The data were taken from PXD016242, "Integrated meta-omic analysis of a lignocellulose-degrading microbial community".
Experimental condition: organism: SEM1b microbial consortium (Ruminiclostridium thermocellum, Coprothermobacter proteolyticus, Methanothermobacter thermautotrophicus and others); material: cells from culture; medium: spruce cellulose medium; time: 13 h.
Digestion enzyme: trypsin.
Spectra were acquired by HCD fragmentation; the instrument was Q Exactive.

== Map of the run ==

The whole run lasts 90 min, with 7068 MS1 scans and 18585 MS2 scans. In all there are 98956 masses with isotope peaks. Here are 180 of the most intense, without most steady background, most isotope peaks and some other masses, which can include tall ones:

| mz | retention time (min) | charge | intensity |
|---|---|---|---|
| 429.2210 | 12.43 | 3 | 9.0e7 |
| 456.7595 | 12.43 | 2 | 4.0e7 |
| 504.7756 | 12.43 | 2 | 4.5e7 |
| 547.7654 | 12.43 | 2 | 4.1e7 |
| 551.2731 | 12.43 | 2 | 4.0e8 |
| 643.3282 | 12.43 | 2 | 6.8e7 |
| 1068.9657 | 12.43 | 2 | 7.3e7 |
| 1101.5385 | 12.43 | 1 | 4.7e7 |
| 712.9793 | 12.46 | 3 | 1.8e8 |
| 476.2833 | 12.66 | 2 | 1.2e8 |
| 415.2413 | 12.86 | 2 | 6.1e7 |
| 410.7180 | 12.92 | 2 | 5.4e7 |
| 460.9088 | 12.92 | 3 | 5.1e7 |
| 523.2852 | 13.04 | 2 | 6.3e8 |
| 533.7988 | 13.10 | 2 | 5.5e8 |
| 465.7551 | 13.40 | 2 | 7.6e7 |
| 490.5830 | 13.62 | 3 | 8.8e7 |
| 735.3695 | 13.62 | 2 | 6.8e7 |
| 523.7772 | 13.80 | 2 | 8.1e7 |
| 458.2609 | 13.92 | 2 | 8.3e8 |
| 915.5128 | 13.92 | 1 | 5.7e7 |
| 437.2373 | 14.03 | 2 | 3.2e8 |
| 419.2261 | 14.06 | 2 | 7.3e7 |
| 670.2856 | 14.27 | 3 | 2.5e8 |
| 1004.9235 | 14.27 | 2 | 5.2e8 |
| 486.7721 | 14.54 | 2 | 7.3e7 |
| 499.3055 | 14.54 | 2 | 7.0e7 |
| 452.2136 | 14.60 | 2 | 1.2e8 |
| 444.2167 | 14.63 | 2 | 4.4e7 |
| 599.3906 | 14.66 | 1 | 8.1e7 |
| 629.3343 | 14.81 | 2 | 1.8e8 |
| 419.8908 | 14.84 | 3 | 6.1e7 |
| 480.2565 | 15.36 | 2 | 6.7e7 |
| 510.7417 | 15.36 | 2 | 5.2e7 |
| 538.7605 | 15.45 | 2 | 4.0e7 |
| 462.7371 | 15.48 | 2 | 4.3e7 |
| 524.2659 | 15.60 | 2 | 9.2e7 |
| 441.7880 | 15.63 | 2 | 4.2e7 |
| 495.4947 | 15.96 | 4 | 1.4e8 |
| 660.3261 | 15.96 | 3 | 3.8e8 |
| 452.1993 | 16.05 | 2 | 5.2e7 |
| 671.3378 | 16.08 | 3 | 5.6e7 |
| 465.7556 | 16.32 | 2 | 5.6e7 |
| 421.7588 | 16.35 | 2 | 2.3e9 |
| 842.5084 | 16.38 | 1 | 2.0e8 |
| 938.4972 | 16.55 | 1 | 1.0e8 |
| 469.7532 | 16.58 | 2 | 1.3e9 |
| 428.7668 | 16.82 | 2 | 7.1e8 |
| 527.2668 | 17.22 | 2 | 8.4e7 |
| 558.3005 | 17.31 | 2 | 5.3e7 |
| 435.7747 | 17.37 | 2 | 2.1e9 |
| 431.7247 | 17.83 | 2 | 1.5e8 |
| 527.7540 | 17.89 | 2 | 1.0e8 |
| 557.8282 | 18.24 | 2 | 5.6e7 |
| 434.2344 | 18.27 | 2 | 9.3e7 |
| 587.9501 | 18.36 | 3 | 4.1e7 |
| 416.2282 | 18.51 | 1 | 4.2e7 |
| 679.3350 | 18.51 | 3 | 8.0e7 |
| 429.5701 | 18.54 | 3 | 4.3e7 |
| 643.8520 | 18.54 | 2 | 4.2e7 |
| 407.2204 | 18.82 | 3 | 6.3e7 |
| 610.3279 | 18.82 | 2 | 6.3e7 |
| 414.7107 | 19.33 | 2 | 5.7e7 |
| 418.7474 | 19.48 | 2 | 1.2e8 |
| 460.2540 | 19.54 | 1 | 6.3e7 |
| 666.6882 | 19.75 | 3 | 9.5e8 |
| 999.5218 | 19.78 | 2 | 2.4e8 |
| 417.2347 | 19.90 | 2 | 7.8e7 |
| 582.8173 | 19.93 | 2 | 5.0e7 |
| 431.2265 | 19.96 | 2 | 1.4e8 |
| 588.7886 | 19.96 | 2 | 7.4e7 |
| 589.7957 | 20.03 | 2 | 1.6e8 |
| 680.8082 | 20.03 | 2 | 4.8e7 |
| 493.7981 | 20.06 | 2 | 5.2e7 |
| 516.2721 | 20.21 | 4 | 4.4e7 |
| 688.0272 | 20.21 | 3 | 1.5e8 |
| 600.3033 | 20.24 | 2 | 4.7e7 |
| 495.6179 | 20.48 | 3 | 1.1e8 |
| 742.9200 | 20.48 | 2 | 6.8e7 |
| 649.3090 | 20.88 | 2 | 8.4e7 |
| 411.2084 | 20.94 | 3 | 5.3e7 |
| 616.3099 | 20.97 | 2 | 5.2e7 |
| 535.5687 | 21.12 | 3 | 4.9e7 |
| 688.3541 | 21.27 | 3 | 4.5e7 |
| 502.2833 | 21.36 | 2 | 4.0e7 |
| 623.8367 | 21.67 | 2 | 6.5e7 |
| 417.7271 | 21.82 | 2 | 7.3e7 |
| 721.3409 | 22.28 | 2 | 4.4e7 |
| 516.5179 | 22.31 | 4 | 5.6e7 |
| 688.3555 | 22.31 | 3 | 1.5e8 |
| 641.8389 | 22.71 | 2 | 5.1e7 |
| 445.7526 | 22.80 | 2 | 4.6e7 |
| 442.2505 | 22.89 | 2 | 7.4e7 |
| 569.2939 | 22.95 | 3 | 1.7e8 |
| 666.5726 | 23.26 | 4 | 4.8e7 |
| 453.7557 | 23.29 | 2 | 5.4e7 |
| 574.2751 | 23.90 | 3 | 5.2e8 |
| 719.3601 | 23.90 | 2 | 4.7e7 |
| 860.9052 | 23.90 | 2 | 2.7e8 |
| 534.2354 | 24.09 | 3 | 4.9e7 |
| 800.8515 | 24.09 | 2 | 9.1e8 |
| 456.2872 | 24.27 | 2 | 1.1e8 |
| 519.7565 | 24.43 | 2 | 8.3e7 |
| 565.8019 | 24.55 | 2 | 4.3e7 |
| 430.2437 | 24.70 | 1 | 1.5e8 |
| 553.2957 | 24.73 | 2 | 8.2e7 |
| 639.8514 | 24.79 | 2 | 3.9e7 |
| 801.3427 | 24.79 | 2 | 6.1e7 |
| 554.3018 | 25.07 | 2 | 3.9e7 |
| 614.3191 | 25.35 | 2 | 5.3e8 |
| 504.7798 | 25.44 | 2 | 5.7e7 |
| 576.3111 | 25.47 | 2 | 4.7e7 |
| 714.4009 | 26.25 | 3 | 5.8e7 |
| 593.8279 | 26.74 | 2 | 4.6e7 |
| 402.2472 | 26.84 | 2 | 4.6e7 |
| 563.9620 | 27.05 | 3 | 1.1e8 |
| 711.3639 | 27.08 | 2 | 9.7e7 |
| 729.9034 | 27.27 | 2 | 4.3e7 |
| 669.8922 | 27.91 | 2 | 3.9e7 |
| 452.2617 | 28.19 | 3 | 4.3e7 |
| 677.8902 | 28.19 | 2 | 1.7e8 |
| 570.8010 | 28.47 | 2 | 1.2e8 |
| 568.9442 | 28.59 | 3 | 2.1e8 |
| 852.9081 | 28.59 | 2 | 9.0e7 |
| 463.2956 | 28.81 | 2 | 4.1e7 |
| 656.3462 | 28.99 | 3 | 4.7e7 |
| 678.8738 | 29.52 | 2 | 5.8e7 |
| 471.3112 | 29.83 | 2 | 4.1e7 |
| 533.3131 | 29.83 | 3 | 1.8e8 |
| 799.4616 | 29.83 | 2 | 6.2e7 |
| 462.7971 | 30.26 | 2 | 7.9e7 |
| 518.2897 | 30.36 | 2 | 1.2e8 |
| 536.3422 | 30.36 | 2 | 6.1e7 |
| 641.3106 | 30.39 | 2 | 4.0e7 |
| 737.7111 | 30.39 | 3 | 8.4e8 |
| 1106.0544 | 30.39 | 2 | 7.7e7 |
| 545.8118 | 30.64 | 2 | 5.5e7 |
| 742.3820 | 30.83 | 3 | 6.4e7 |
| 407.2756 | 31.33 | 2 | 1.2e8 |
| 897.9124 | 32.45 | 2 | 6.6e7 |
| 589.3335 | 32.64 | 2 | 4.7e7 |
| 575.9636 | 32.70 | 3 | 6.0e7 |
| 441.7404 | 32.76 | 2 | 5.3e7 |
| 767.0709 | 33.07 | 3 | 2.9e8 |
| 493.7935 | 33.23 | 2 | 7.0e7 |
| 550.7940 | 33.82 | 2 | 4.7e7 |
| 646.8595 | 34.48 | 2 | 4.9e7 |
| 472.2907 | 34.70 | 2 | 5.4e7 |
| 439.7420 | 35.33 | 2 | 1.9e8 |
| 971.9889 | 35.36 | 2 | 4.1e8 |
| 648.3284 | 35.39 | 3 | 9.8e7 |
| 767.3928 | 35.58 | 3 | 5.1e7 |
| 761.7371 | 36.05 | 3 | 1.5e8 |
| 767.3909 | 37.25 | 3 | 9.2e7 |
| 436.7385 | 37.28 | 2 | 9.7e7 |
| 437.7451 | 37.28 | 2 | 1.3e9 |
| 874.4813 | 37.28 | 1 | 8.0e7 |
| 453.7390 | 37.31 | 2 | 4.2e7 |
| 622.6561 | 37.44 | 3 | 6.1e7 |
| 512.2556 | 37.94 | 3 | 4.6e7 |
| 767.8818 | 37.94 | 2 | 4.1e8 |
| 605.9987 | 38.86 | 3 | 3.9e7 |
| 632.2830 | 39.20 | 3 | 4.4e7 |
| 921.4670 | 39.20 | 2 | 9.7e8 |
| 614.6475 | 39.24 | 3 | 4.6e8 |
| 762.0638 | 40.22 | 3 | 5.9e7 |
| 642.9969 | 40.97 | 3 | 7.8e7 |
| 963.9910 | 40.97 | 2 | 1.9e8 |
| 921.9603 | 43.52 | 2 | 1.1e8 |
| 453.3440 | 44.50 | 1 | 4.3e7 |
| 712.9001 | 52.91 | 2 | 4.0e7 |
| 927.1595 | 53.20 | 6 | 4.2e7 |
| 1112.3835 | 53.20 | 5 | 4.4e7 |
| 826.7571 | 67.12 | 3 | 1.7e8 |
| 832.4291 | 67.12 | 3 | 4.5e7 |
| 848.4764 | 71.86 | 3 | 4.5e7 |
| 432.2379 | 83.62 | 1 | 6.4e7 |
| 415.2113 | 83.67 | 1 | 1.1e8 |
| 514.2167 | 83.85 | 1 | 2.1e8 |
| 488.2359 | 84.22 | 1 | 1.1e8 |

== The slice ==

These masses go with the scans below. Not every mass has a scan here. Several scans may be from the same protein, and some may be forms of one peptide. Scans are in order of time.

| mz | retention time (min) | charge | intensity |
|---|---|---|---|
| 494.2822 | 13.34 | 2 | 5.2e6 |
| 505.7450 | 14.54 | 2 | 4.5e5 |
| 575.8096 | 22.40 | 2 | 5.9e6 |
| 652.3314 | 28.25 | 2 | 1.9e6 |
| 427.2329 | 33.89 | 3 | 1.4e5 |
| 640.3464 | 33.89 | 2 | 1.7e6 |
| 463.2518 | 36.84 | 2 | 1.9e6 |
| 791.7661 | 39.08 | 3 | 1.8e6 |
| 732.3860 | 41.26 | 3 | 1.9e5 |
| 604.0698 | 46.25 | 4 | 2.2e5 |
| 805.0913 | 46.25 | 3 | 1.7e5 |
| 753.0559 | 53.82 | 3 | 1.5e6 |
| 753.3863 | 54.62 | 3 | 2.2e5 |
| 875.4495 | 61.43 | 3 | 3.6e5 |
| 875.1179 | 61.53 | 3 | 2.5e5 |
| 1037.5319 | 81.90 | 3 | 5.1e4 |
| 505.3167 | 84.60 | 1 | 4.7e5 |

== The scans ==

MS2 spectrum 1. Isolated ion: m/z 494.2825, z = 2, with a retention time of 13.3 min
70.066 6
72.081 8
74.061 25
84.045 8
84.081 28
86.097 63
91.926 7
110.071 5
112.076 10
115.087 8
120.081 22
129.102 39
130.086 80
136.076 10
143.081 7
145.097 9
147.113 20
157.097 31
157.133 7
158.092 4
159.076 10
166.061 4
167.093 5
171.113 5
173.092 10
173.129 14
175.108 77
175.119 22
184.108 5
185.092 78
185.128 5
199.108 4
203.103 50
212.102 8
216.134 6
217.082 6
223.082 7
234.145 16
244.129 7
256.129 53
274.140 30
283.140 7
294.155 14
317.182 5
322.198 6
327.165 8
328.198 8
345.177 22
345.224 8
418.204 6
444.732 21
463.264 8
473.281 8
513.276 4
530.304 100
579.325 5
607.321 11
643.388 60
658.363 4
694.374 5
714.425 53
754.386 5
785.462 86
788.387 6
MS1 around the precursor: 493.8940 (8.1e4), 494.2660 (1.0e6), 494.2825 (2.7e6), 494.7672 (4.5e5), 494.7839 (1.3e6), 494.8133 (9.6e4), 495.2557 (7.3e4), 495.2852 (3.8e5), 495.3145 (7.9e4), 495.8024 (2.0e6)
Fragment ions: {"175.119": "y1", "345.224": "y3", "473.281": "y4", "530.304": "y5", "643.388": "y6", "322.198": "y6^2+", "714.425": "y7", "785.462": "y8", "203.103": "b2", "274.140": "b3", "345.177": "b4", "158.092": "y1-NH3", "328.198": "y3-NH3", "513.276": "y5-NH3", "185.092": "b2-H2O", "256.129": "b3-H2O", "327.165": "b4-H2O", "74.061": "a1", "175.108": "a2", "317.182": "a4", "115.087": "internal AA-CO", "143.081": "internal AA", "145.097": "internal TA-CO", "157.133": "internal AI-CO", "171.113": "internal IG", "173.092": "internal TA", "185.128": "internal AI", "244.129": "internal TAA", "84.045": "imm. Q-NH3", "86.097": "imm. L/I"}
Top hit: TTAAIGQGIR
Chance of being right: 0.99
Other contenders: nothing close

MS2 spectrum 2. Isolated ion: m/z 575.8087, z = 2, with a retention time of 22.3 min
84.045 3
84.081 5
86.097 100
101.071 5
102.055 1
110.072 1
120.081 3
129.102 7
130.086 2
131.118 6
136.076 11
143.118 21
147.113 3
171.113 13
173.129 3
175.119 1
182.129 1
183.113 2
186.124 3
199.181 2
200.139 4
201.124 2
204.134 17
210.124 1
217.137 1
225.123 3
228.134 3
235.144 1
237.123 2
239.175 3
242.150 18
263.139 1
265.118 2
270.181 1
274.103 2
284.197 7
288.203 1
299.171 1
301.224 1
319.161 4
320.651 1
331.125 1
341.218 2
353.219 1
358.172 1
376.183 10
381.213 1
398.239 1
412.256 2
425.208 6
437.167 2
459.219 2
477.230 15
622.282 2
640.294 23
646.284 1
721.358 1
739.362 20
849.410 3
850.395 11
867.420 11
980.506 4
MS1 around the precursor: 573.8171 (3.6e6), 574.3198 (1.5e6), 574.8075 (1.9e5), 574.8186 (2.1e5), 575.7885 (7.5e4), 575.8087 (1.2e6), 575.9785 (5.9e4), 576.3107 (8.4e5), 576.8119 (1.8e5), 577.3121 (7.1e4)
Fragment ions: {"147.113": "y1", "204.134": "y2", "319.161": "y3", "376.183": "y4", "477.230": "y5", "640.294": "y6", "320.651": "y6^2+", "739.362": "y7", "867.420": "y8", "980.506": "y9", "171.113": "b2", "284.197": "b3", "412.256": "b4", "129.102": "y1-H2O", "130.086": "y1-NH3", "186.124": "y2-H2O", "358.172": "y4-H2O", "459.219": "y5-H2O", "622.282": "y6-H2O", "721.358": "y7-H2O", "849.410": "y8-H2O", "850.395": "y8-NH3", "425.208": "y8-H2O^2+", "143.118": "a2", "200.139": "internal QV-CO", "228.134": "internal QV", "235.144": "internal VY-CO", "237.123": "internal YT-CO", "242.150": "internal IQ", "263.139": "internal VY", "265.118": "internal YT", "274.103": "internal TGD", "331.125": "internal TGDG", "341.218": "internal IQV", "437.167": "internal YTGD", "84.045": "imm. Q-NH3", "84.081": "imm. K-NH3", "86.097": "imm. L/I", "101.071": "imm. Q", "136.076": "imm. Y"}
Top hit: GLIQVYTGDGK
Chance of being right: 0.99
Other contenders: nothing close

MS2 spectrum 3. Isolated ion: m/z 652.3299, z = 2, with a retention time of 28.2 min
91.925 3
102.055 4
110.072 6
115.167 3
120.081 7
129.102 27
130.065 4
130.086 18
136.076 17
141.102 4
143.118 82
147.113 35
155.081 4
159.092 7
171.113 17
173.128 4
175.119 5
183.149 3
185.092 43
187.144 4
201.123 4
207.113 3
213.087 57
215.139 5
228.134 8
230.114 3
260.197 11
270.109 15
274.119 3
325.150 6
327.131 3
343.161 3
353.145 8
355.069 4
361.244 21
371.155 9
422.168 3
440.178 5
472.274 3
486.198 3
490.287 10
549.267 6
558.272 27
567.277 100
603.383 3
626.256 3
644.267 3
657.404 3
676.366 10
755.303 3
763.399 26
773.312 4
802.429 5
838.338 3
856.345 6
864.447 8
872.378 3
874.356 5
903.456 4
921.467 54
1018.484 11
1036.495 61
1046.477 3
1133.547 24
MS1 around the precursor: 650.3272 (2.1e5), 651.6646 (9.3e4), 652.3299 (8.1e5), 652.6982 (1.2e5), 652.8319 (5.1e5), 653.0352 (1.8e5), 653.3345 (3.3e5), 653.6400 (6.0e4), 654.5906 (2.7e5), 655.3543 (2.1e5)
Fragment ions: {"147.113": "y1", "260.197": "y2", "361.244": "y3", "490.287": "y4", "676.366": "y5", "763.399": "y6", "864.447": "y7", "921.467": "y8", "1036.495": "y9", "1133.547": "y10", "567.277": "y10^2+", "171.113": "b2", "129.102": "y1-H2O", "130.086": "y1-NH3", "472.274": "y4-H2O", "903.456": "y8-H2O", "1018.484": "y9-H2O", "558.272": "y10-H2O^2+", "143.118": "a2", "185.092": "internal PD-CO", "187.144": "internal TL-CO", "213.087": "internal PD", "215.139": "internal TL", "270.109": "internal PDG", "274.119": "internal SW", "371.155": "internal PDGT", "644.267": "internal PDGTSW", "102.055": "imm. E", "159.092": "imm. W"}
Top hit: GLPDGTSWETLK
Chance of being right: 0.99
Other contenders: nothing close

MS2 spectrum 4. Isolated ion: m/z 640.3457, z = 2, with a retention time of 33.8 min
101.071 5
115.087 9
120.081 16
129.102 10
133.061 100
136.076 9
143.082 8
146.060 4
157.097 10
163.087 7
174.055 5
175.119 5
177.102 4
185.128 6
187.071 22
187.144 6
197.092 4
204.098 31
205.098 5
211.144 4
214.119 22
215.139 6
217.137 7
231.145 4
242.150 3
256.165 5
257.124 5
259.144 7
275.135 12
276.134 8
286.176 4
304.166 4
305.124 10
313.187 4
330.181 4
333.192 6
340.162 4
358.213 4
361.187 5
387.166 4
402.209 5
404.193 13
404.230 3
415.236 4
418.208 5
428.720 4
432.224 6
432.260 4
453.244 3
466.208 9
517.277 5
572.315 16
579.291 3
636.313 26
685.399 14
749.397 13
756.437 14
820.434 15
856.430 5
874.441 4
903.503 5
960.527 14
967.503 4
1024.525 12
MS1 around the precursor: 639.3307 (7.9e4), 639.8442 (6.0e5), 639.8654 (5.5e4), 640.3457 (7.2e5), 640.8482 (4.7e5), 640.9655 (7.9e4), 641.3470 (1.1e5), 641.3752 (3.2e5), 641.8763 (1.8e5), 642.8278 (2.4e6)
Fragment ions: {"175.119": "y1", "466.208": "y4", "579.291": "y5", "636.313": "y6", "749.397": "y7", "820.434": "y8", "967.503": "y9", "1024.525": "y10", "157.097": "b2", "256.165": "b3", "313.187": "b4", "572.315": "y6-CH4SO", "685.399": "y7-CH4SO", "756.437": "y8-CH4SO", "402.209": "y8-NH3^2+", "903.503": "y9-CH4SO", "960.527": "y10-CH4SO", "129.102": "a2", "214.119": "internal GVG", "242.150": "internal ALG", "276.134": "internal GFA", "304.166": "internal VGF", "361.187": "internal GVGF", "120.081": "imm. F"}
Top hit: VGVGFALGLGM(ox)SR
Chance of being right: 0.99
Other contenders: nothing close

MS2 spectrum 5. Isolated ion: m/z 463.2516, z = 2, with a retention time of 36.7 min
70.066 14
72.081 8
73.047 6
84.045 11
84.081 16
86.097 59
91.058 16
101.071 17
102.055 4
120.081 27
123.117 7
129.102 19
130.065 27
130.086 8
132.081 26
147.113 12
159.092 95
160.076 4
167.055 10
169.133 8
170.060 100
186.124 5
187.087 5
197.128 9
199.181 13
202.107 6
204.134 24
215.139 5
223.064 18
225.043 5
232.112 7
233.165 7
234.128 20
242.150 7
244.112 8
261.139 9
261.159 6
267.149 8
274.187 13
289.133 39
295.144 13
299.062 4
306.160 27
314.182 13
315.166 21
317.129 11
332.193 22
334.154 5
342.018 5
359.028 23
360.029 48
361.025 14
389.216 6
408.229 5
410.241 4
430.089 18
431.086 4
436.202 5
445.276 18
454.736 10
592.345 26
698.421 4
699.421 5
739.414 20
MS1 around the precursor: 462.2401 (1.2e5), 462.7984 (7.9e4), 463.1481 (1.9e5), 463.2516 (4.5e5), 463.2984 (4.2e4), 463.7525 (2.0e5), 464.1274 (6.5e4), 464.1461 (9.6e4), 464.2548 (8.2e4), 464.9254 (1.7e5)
Fragment ions: {"147.113": "y1", "204.134": "y2", "332.193": "y3", "445.276": "y4", "592.345": "y5", "739.414": "y6", "334.154": "b2", "129.102": "y1-H2O", "130.086": "y1-NH3", "186.124": "y2-H2O", "314.182": "y3-H2O", "315.166": "y3-NH3", "306.160": "a2", "454.736": "p-NH3^2+", "389.216": "internal FLQ", "408.229": "internal FFL", "84.045": "imm. Q-NH3", "84.081": "imm. K-NH3", "86.097": "imm. L/I", "101.071": "imm. Q", "120.081": "imm. F", "159.092": "imm. W"}
Top hit: WFFLQGK
Chance of being right: 0.99
Other contenders: nothing close

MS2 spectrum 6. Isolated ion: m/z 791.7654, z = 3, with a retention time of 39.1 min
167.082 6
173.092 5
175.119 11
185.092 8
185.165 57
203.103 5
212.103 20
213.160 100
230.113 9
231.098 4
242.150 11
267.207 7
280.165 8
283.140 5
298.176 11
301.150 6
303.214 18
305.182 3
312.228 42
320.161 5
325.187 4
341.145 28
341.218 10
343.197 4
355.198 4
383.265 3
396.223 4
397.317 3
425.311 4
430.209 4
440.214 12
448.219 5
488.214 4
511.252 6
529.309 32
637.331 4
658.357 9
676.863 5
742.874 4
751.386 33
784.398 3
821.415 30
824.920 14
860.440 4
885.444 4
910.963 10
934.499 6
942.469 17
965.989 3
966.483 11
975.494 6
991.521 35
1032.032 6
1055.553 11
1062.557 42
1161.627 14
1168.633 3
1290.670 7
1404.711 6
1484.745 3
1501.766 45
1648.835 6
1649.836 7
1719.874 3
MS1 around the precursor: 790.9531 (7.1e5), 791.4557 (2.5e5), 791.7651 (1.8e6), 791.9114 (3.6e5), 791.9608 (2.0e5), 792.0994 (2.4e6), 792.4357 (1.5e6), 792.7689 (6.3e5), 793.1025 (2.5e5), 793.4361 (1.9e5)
Fragment ions: {"175.119": "y1", "303.214": "y2", "529.309": "y4", "658.357": "y5", "821.415": "y6", "934.499": "y7", "991.521": "y8", "1062.557": "y9", "1161.627": "y10", "1290.670": "y11", "1404.711": "y12", "1501.766": "y13", "751.386": "y13^2+", "1648.835": "y14", "824.920": "y14^2+", "1719.874": "y15", "860.440": "y15^2+", "910.963": "y16^2+", "213.160": "b2", "312.228": "b3", "425.311": "b4", "637.331": "y11-NH3^2+", "1484.745": "y13-NH3", "742.874": "y13-NH3^2+", "965.989": "y17-H2O^2+", "966.483": "y17-NH3^2+", "185.165": "a2", "397.317": "a4", "173.092": "internal TA", "212.103": "internal PN", "230.113": "internal QT", "242.150": "internal IQ", "283.140": "internal QTA-H2O", "301.150": "internal QTA", "320.161": "internal TAF", "325.187": "internal IQT-H2O", "341.145": "internal PNE", "341.218": "internal VIQ", "343.197": "internal IQT", "355.198": "internal PEK", "430.209": "internal AFPN", "440.214": "internal PNEV", "448.219": "internal QTAF", "488.214": "internal FPNE", "511.252": "internal PNEVA", "1649.836": "y14 isotope"}
Top hit: VLVIQTAFPNEVAGIYEPEKR
Chance of being right: 0.99
Other contenders: nothing close
Likely interfering peptide: TEPSIIGTFGFQTGK (2+), giving b2 231.098, y3 305.182, y7 784.398, y8 885.444, y9 942.469, y10 1055.553, y11 1168.633

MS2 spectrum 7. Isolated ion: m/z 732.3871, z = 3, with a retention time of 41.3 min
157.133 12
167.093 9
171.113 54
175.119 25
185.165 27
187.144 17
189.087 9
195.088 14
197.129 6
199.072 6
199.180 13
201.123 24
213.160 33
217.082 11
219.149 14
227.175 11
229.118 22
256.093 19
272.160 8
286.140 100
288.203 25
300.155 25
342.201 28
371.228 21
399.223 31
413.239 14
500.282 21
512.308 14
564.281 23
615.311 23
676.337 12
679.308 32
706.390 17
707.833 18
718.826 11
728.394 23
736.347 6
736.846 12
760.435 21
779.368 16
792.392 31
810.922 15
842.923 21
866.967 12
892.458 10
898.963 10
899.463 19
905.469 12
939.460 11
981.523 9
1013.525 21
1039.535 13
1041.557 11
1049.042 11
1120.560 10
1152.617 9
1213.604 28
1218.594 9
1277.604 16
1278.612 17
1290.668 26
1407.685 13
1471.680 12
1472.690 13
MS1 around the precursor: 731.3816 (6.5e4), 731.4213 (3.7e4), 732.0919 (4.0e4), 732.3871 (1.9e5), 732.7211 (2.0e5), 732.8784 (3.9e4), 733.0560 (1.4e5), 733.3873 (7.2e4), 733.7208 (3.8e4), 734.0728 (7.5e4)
Fragment ions: {"175.119": "y1", "288.203": "y2", "564.281": "y4", "679.308": "y5", "792.392": "y6", "905.469": "y7", "1277.604": "y11", "707.833": "y12^2+", "1471.680": "y13", "736.347": "y13^2+", "898.963": "y16^2+", "171.113": "b2", "286.140": "b3", "399.223": "b4", "512.308": "b5", "1290.668": "b13", "500.282": "y4-CH4SO", "615.311": "y5-CH4SO", "728.394": "y6-CH4SO", "1041.557": "y9-CH4SO", "1213.604": "y11-CH4SO", "1407.685": "y13-CH4SO", "866.967": "y16-CH4SO^2+", "1039.535": "y19-H2O^2+", "371.228": "a4", "300.155": "internal ADL", "342.201": "internal DLI", "413.239": "internal ADLI", "899.463": "y16^2+ isotope", "1278.612": "y11 isotope", "1472.690": "y13 isotope"}
Top hit: VADLIVLGHGDAEILDM(ox)EIR
Chance of being right: 0.99
Other contenders: nothing close

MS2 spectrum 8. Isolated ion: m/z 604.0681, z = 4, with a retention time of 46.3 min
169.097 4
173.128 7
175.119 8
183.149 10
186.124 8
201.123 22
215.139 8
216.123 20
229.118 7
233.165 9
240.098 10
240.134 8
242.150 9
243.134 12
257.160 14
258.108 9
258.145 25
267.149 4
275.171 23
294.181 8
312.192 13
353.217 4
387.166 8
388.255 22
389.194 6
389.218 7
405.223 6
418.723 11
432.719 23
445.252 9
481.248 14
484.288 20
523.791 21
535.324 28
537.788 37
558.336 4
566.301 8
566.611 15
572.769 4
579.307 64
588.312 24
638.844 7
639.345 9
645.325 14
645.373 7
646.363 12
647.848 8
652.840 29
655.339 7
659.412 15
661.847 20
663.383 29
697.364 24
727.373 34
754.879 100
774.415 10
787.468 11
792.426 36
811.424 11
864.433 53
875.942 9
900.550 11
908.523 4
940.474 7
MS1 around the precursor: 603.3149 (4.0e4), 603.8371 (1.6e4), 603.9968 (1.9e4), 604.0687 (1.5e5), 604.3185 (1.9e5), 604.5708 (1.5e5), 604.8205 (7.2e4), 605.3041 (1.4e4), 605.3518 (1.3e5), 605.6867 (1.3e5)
Fragment ions: {"275.171": "y2", "388.255": "y3", "535.324": "y4", "663.383": "y5", "792.426": "y6", "484.288": "b4", "727.373": "b6", "864.433": "b7", "432.719": "b7^2+", "481.248": "b8^2+", "537.788": "b9^2+", "588.312": "b10^2+", "661.847": "b11^2+", "697.364": "b12^2+", "754.879": "b13^2+", "811.424": "b14^2+", "875.942": "b15^2+", "257.160": "y2-H2O", "258.145": "y2-NH3", "774.415": "y6-H2O", "579.307": "b10-H2O^2+", "652.840": "b11-H2O^2+", "201.123": "internal LD-CO", "215.139": "internal LT", "229.118": "internal LD", "240.098": "internal EQ-H2O", "242.150": "internal LQ", "243.134": "internal LE", "258.108": "internal EQ", "294.181": "internal PLT-H2O", "312.192": "internal PLT", "389.218": "internal QFL", "645.325": "internal PLTFAD"}
Top hit: RVLDQDHPLTFADLEQFLQK
Chance of being right: 0.99
Other contenders: nothing close

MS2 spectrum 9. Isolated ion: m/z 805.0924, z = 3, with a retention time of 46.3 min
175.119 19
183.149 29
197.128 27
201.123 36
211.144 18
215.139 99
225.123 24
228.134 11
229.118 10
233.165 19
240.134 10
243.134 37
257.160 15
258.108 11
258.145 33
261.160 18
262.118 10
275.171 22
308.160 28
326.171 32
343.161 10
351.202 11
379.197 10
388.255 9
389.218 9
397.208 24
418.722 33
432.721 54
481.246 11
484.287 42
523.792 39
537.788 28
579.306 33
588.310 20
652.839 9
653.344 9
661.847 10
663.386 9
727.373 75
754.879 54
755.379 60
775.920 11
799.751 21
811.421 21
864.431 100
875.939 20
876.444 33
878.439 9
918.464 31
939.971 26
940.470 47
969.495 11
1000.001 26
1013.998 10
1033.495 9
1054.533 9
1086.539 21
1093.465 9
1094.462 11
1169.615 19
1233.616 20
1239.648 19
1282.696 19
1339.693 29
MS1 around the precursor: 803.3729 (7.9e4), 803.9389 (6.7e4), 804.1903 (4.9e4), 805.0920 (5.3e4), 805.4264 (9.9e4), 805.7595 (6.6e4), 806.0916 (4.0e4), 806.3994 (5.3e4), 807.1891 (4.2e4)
The same neutral mass as scan 8, at another charge and at about the same time. Recurring here: that scan's b10^2+, b11^2+, b13^2+, b14^2+, b15^2+, y2, y3 and y5.
Fragment ions: {"275.171": "y2", "388.255": "y3", "663.386": "y5", "1339.693": "y11", "484.287": "b4", "727.373": "b6", "864.431": "b7", "432.721": "b7^2+", "481.246": "b8^2+", "537.788": "b9^2+", "588.310": "b10^2+", "661.847": "b11^2+", "754.879": "b13^2+", "811.421": "b14^2+", "875.939": "b15^2+", "939.971": "b16^2+", "257.160": "y2-H2O", "258.145": "y2-NH3", "1013.998": "y17-H2O^2+", "579.306": "b10-H2O^2+", "652.839": "b11-H2O^2+", "389.218": "internal QFL", "653.344": "b11-H2O^2+ isotope", "755.379": "b13^2+ isotope", "876.444": "b15^2+ isotope", "940.470": "b16^2+ isotope"}
Top hit: RVLDQDHPLTFADLEQFLQK
Chance of being right: 0.99
Other contenders: nothing close

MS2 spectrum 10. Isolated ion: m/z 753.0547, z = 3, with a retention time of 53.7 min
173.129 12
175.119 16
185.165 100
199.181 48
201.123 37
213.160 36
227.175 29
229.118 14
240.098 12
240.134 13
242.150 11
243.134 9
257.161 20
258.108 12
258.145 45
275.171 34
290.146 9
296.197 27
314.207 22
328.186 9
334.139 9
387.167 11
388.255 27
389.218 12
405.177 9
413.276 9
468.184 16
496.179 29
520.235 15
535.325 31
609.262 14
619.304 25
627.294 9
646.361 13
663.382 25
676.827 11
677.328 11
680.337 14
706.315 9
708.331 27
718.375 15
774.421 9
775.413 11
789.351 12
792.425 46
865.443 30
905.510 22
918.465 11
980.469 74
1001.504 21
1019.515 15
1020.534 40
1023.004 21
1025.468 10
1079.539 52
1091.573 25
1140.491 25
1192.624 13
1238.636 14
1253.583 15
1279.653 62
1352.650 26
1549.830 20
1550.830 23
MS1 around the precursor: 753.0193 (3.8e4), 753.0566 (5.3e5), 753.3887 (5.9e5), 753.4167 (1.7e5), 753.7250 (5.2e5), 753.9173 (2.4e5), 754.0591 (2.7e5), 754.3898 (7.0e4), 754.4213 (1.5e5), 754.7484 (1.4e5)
Against scan 8, the neutral mass is about 156.10 Da lighter. Shared peaks include that scan's y2, y3, y4, y5 and y6. Moved by the same mass, divided by the ion's charge: that scan's b4 to 328.186 (b3 here), b7 to 708.331 (b6 here), b13^2+ to 676.827 (b12^2+ here).
Fragment ions: {"275.171": "y2", "388.255": "y3", "535.325": "y4", "663.382": "y5", "792.425": "y6", "905.510": "y7", "1020.534": "y8", "1091.573": "y9", "1238.636": "y10", "1549.830": "y13", "775.413": "y13^2+", "1023.004": "y17^2+", "1079.539": "y18^2+", "213.160": "b2", "328.186": "b3", "708.331": "b6", "918.465": "b8", "1019.515": "b9", "1352.650": "b12", "676.827": "b12^2+", "257.161": "y2-H2O", "258.145": "y2-NH3", "646.361": "y5-NH3", "774.421": "y6-H2O", "718.375": "y12-NH3^2+", "1001.504": "b9-H2O", "185.165": "a2", "680.337": "a6", "201.123": "internal LD-CO", "229.118": "internal LD", "240.098": "internal EQ-H2O", "242.150": "internal LQ", "243.134": "internal LE", "258.108": "internal EQ", "334.139": "internal FAD", "387.167": "internal EQF-H2O", "389.218": "internal QFL", "405.177": "internal EQF", "496.179": "internal DQDH", "677.328": "b12^2+ isotope", "1550.830": "y13 isotope"}
Top hit: VLDQDHPLTFADLEQFLQK
Chance of being right: 0.99
Other contenders: nothing close
Likely interfering peptide: ILSLVDFVVTEDR (2+), giving y1 175.119, b2 227.175, y2 290.146, b3 314.207, y4 520.235, y5 619.304, y7 865.443, y8 980.469, y10 1192.624, y11 1279.653

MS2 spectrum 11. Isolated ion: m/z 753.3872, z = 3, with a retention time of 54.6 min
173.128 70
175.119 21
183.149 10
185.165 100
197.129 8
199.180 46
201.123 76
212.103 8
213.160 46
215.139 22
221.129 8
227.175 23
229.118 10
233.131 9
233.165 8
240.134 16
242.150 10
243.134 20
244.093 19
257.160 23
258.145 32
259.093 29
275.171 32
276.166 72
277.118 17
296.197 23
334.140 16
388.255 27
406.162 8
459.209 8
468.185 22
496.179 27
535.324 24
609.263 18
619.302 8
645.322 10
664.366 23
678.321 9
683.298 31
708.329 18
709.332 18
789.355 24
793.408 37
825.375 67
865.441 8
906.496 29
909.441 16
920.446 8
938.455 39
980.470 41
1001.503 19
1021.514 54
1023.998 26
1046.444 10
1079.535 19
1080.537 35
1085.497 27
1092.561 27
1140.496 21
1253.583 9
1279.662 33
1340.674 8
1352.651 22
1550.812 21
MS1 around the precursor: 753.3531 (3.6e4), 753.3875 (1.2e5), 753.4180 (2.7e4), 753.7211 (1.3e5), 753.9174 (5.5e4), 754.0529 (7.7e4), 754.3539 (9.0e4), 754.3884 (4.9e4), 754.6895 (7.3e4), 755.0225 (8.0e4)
Relative to scan 10, this peptide measures about 1.00 Da heavier. Recurring here: that scan's b2, b6, b12, y2, y3 and y4. Shifted by that mass: that scan's y5 to 664.366, y6 to 793.408, y7 to 906.496, y8 to 1021.514, y9 to 1092.561.
Fragment ions: {"275.171": "y2", "388.255": "y3", "535.324": "y4", "664.366": "y5", "793.408": "y6", "906.496": "y7", "1021.514": "y8", "1092.561": "y9", "1340.674": "y11", "1550.812": "y13", "213.160": "b2", "708.329": "b6", "1352.651": "b12", "257.160": "y2-H2O", "258.145": "y2-NH3", "1001.503": "b9-H2O", "185.165": "a2", "334.140": "internal FAD", "406.162": "internal EQ(deam)F", "496.179": "internal DQDH", "645.322": "internal PLTFAD"}
Top hit: VLDQDHPLTFADLEQ(deam)FLQK
Chance of being right: 0.99
Other contenders: nothing close

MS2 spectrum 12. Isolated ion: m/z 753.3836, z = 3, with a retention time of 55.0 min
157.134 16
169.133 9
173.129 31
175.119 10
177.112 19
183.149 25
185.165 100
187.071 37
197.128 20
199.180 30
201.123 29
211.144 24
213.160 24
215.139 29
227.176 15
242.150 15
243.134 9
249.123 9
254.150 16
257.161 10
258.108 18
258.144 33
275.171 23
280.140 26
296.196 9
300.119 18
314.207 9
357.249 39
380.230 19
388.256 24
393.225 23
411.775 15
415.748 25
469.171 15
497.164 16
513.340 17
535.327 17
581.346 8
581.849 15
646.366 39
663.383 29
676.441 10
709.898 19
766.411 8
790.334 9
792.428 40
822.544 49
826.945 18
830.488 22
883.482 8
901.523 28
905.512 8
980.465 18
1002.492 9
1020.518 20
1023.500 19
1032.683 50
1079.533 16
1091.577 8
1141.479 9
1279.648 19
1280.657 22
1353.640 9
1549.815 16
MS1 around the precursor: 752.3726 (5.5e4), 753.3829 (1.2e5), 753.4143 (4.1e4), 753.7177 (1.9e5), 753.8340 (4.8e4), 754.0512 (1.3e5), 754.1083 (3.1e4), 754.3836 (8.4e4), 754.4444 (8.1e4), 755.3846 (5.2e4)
Same precursor as scan 11 and at about the same time. A modification may sit on another residue here, which would move the fragments between the two sites. Recurring here: that scan's b2, y2, y3 and y4.
Fragment ions: {"275.171": "y2", "388.256": "y3", "535.327": "y4", "663.383": "y5", "792.428": "y6", "905.512": "y7", "1091.577": "y9", "1549.815": "y13", "1023.500": "y17^2+", "213.160": "b2", "1020.518": "b9", "1353.640": "b12", "257.161": "y2-H2O", "258.144": "y2-NH3", "646.366": "y5-NH3", "766.411": "y13-H2O^2+", "1002.492": "b9-H2O", "185.165": "a2", "497.164": "internal DQ(deam)DH"}
Top hit: VLDQ(deam)DHPLTFADLEQFLQK
Chance of being right: 0.90
Other contenders: nothing close

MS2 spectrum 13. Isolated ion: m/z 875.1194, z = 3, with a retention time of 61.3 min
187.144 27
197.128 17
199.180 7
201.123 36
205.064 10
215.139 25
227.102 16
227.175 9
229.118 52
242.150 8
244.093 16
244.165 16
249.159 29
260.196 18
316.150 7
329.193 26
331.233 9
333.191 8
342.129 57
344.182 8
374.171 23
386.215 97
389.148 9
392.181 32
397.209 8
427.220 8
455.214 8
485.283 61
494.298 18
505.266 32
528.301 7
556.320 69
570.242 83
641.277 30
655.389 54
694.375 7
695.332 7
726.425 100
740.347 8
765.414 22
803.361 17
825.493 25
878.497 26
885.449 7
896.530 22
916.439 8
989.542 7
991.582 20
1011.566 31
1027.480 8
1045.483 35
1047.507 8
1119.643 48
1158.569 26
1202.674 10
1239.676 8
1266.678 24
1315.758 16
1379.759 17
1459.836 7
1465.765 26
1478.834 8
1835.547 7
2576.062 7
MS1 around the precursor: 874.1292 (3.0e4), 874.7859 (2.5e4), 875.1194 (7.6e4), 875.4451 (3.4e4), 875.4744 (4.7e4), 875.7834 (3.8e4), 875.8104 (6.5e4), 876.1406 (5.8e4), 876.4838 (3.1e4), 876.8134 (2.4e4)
Fragment ions: {"329.193": "y3", "386.215": "y4", "485.283": "y5", "556.320": "y6", "655.389": "y7", "726.425": "y8", "825.493": "y9", "896.530": "y10", "1011.566": "y11", "1239.676": "y13", "1465.765": "y15", "215.139": "b2", "344.182": "b3", "528.301": "b5", "803.361": "b7", "916.439": "b8", "1045.483": "b9", "1158.569": "b10", "197.128": "b2-H2O", "397.209": "b4-H2O", "1027.480": "b9-H2O", "187.144": "a2", "227.102": "internal PE", "242.150": "internal AVA", "342.129": "internal PED", "389.148": "internal LC(cam)D", "455.214": "internal IPED", "570.242": "internal PEDLD", "641.277": "internal PEDLDA"}
Top hit: TLEALC(cam)DIEIPEDLDAVAVAVGPGR
Chance of being right: 0.99
Other contenders: nothing close
Likely interfering peptide: EVYIVGSGGQGVVLM(ox)GALLAEAYALK (3+), giving b2 229.118, y2 260.196, y3 331.233, b3 392.181, y4 494.298, b4 505.266, y6 694.375, y7 765.414, y8 878.497, y9 991.582, b11 1047.507, y11 1119.643, y12 1266.678, y13 1379.759, y14 1478.834

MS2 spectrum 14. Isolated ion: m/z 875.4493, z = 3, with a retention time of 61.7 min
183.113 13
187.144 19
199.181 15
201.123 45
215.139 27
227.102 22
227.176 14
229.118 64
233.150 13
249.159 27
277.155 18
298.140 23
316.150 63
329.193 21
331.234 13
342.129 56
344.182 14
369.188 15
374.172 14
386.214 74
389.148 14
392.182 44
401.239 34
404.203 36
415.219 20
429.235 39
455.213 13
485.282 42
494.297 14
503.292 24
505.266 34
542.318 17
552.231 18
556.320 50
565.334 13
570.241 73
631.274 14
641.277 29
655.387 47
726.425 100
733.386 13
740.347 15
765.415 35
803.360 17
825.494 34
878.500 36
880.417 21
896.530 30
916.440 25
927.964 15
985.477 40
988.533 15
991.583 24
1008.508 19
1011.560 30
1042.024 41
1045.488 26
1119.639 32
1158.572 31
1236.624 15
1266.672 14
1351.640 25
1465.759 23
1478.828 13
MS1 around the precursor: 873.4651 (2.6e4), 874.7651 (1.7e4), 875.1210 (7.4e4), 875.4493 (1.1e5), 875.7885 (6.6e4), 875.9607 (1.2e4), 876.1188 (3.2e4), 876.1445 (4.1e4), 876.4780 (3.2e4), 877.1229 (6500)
Fragment ions: {"329.193": "y3", "386.214": "y4", "485.282": "y5", "556.320": "y6", "655.387": "y7", "726.425": "y8", "825.494": "y9", "896.530": "y10", "1011.560": "y11", "1465.759": "y15", "733.386": "y15^2+", "215.139": "b2", "344.182": "b3", "415.219": "b4", "803.360": "b7", "916.440": "b8", "1045.488": "b9", "1158.572": "b10", "369.188": "y4-NH3", "187.144": "a2", "342.129": "internal PED", "389.148": "internal LC(cam)D", "455.213": "internal IPED", "570.241": "internal PEDLD", "641.277": "internal PEDLDA"}
Top hit: TLEALC(cam)DIEIPEDLDAVAVAVGPGR at M+1
Chance of being right: 0.99
Other contenders: nothing close

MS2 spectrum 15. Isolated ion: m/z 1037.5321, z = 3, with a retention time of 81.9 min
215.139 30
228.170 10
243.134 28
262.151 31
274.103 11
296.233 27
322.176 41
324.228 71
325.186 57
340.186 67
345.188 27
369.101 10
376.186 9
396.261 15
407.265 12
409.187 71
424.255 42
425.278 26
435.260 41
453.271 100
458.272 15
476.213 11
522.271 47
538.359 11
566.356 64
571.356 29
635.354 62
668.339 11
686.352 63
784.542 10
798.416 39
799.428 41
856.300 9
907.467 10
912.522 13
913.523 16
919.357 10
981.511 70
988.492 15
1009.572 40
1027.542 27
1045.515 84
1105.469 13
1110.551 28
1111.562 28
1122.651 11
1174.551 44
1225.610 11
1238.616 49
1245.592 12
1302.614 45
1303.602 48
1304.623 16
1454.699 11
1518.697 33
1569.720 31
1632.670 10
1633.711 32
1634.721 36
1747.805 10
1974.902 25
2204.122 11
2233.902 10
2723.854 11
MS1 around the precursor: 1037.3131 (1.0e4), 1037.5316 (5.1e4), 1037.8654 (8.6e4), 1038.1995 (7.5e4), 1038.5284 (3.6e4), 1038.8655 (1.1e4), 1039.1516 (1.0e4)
Fragment ions: {"262.151": "y2", "409.187": "y3", "522.271": "y4", "635.354": "y5", "798.416": "y6", "988.492": "y7", "1045.515": "y8", "1174.551": "y9", "1245.592": "y10", "1302.614": "y11", "1518.697": "y13", "1633.711": "y14", "1974.902": "y17", "243.134": "b2", "340.186": "b3", "453.271": "b4", "566.356": "b5", "345.188": "y3-CH4SO", "458.272": "y4-CH4SO", "571.356": "y5-CH4SO", "981.511": "y8-CH4SO", "1110.551": "y9-CH4SO", "1238.616": "y11-CH4SO", "1454.699": "y13-CH4SO", "1569.720": "y14-CH4SO", "322.176": "b3-H2O", "435.260": "b4-H2O", "215.139": "a2", "425.278": "a4", "538.359": "a5", "274.103": "internal SEG", "324.228": "internal LPL", "325.186": "internal PLN", "376.186": "internal FDL", "424.255": "internal PLNV", "476.213": "internal NVFD", "686.352": "internal PLNVFD", "1111.562": "y9-CH4SO isotope", "1634.721": "y14 isotope"}
Top hit: ELPLIPLNVFDLIDSEGAEGW(kyn)YLIM(ox)SR
Chance of being right: 0.90
Other contenders: nothing close

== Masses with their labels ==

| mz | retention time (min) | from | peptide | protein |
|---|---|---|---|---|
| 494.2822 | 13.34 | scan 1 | TTAAIGQGIR | ATP:corrinoid adenosyltransferase BtuR/CobO/CobP (A3DE20) |
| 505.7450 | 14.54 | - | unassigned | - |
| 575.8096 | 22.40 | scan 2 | GLIQVYTGDGK | ATP:corrinoid adenosyltransferase BtuR/CobO/CobP (A3DE20) |
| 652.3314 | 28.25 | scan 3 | GLPDGTSWETLK | Glycoprotease family (B5Y890) |
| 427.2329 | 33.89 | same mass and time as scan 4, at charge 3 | VGVGFALGLGM(ox)SR | Glycoprotease family (B5Y890) |
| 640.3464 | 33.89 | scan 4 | VGVGFALGLGM(ox)SR | Glycoprotease family (B5Y890) |
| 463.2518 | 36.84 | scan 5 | WFFLQGK | Glycoprotease family (B5Y890) |
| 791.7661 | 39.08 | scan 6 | VLVIQTAFPNEVAGIYEPEKR | Glycoprotease family (B5Y890) |
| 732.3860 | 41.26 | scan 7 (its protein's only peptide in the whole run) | VADLIVLGHGDAEILDM(ox)EIR | trkA (rests on one peptide) |
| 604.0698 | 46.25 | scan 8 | RVLDQDHPLTFADLEQFLQK | Glycoprotease family (B5Y890) |
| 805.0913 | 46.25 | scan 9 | RVLDQDHPLTFADLEQFLQK | Glycoprotease family (B5Y890) |
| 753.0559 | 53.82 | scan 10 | VLDQDHPLTFADLEQFLQK | Glycoprotease family (B5Y890) |
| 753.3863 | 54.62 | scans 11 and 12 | VLDQDHPLTFADLEQ(deam)FLQK | Glycoprotease family (B5Y890) |
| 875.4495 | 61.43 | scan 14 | TLEALC(cam)DIEIPEDLDAVAVAVGPGR at M+1 | Glycoprotease family (B5Y890) |
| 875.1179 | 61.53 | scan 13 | TLEALC(cam)DIEIPEDLDAVAVAVGPGR | Glycoprotease family (B5Y890) |
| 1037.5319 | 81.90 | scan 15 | ELPLIPLNVFDLIDSEGAEGW(kyn)YLIM(ox)SR | Glycoprotease family (B5Y890) |
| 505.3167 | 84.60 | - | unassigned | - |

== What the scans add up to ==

- Scans 1 and 2: 2 peptides of ATP:corrinoid adenosyltransferase BtuR/CobO/CobP (Cthe_0965, A3DE20, Acetivibrio thermocellus). These scans cover residues 4-14 and 17-26 of its 176 residues.
- Scans 3, 4, 5, 6, 8, 9, 10, 11, 12, 13, 14 and 15: 8 peptides of Glycoprotease family (COPRO5265_0632, B5Y890, Coprothermobacter proteolyticus). These scans cover residues 7-27, 32-63, 69-108, 138-157 and 159-170 of its 185 residues.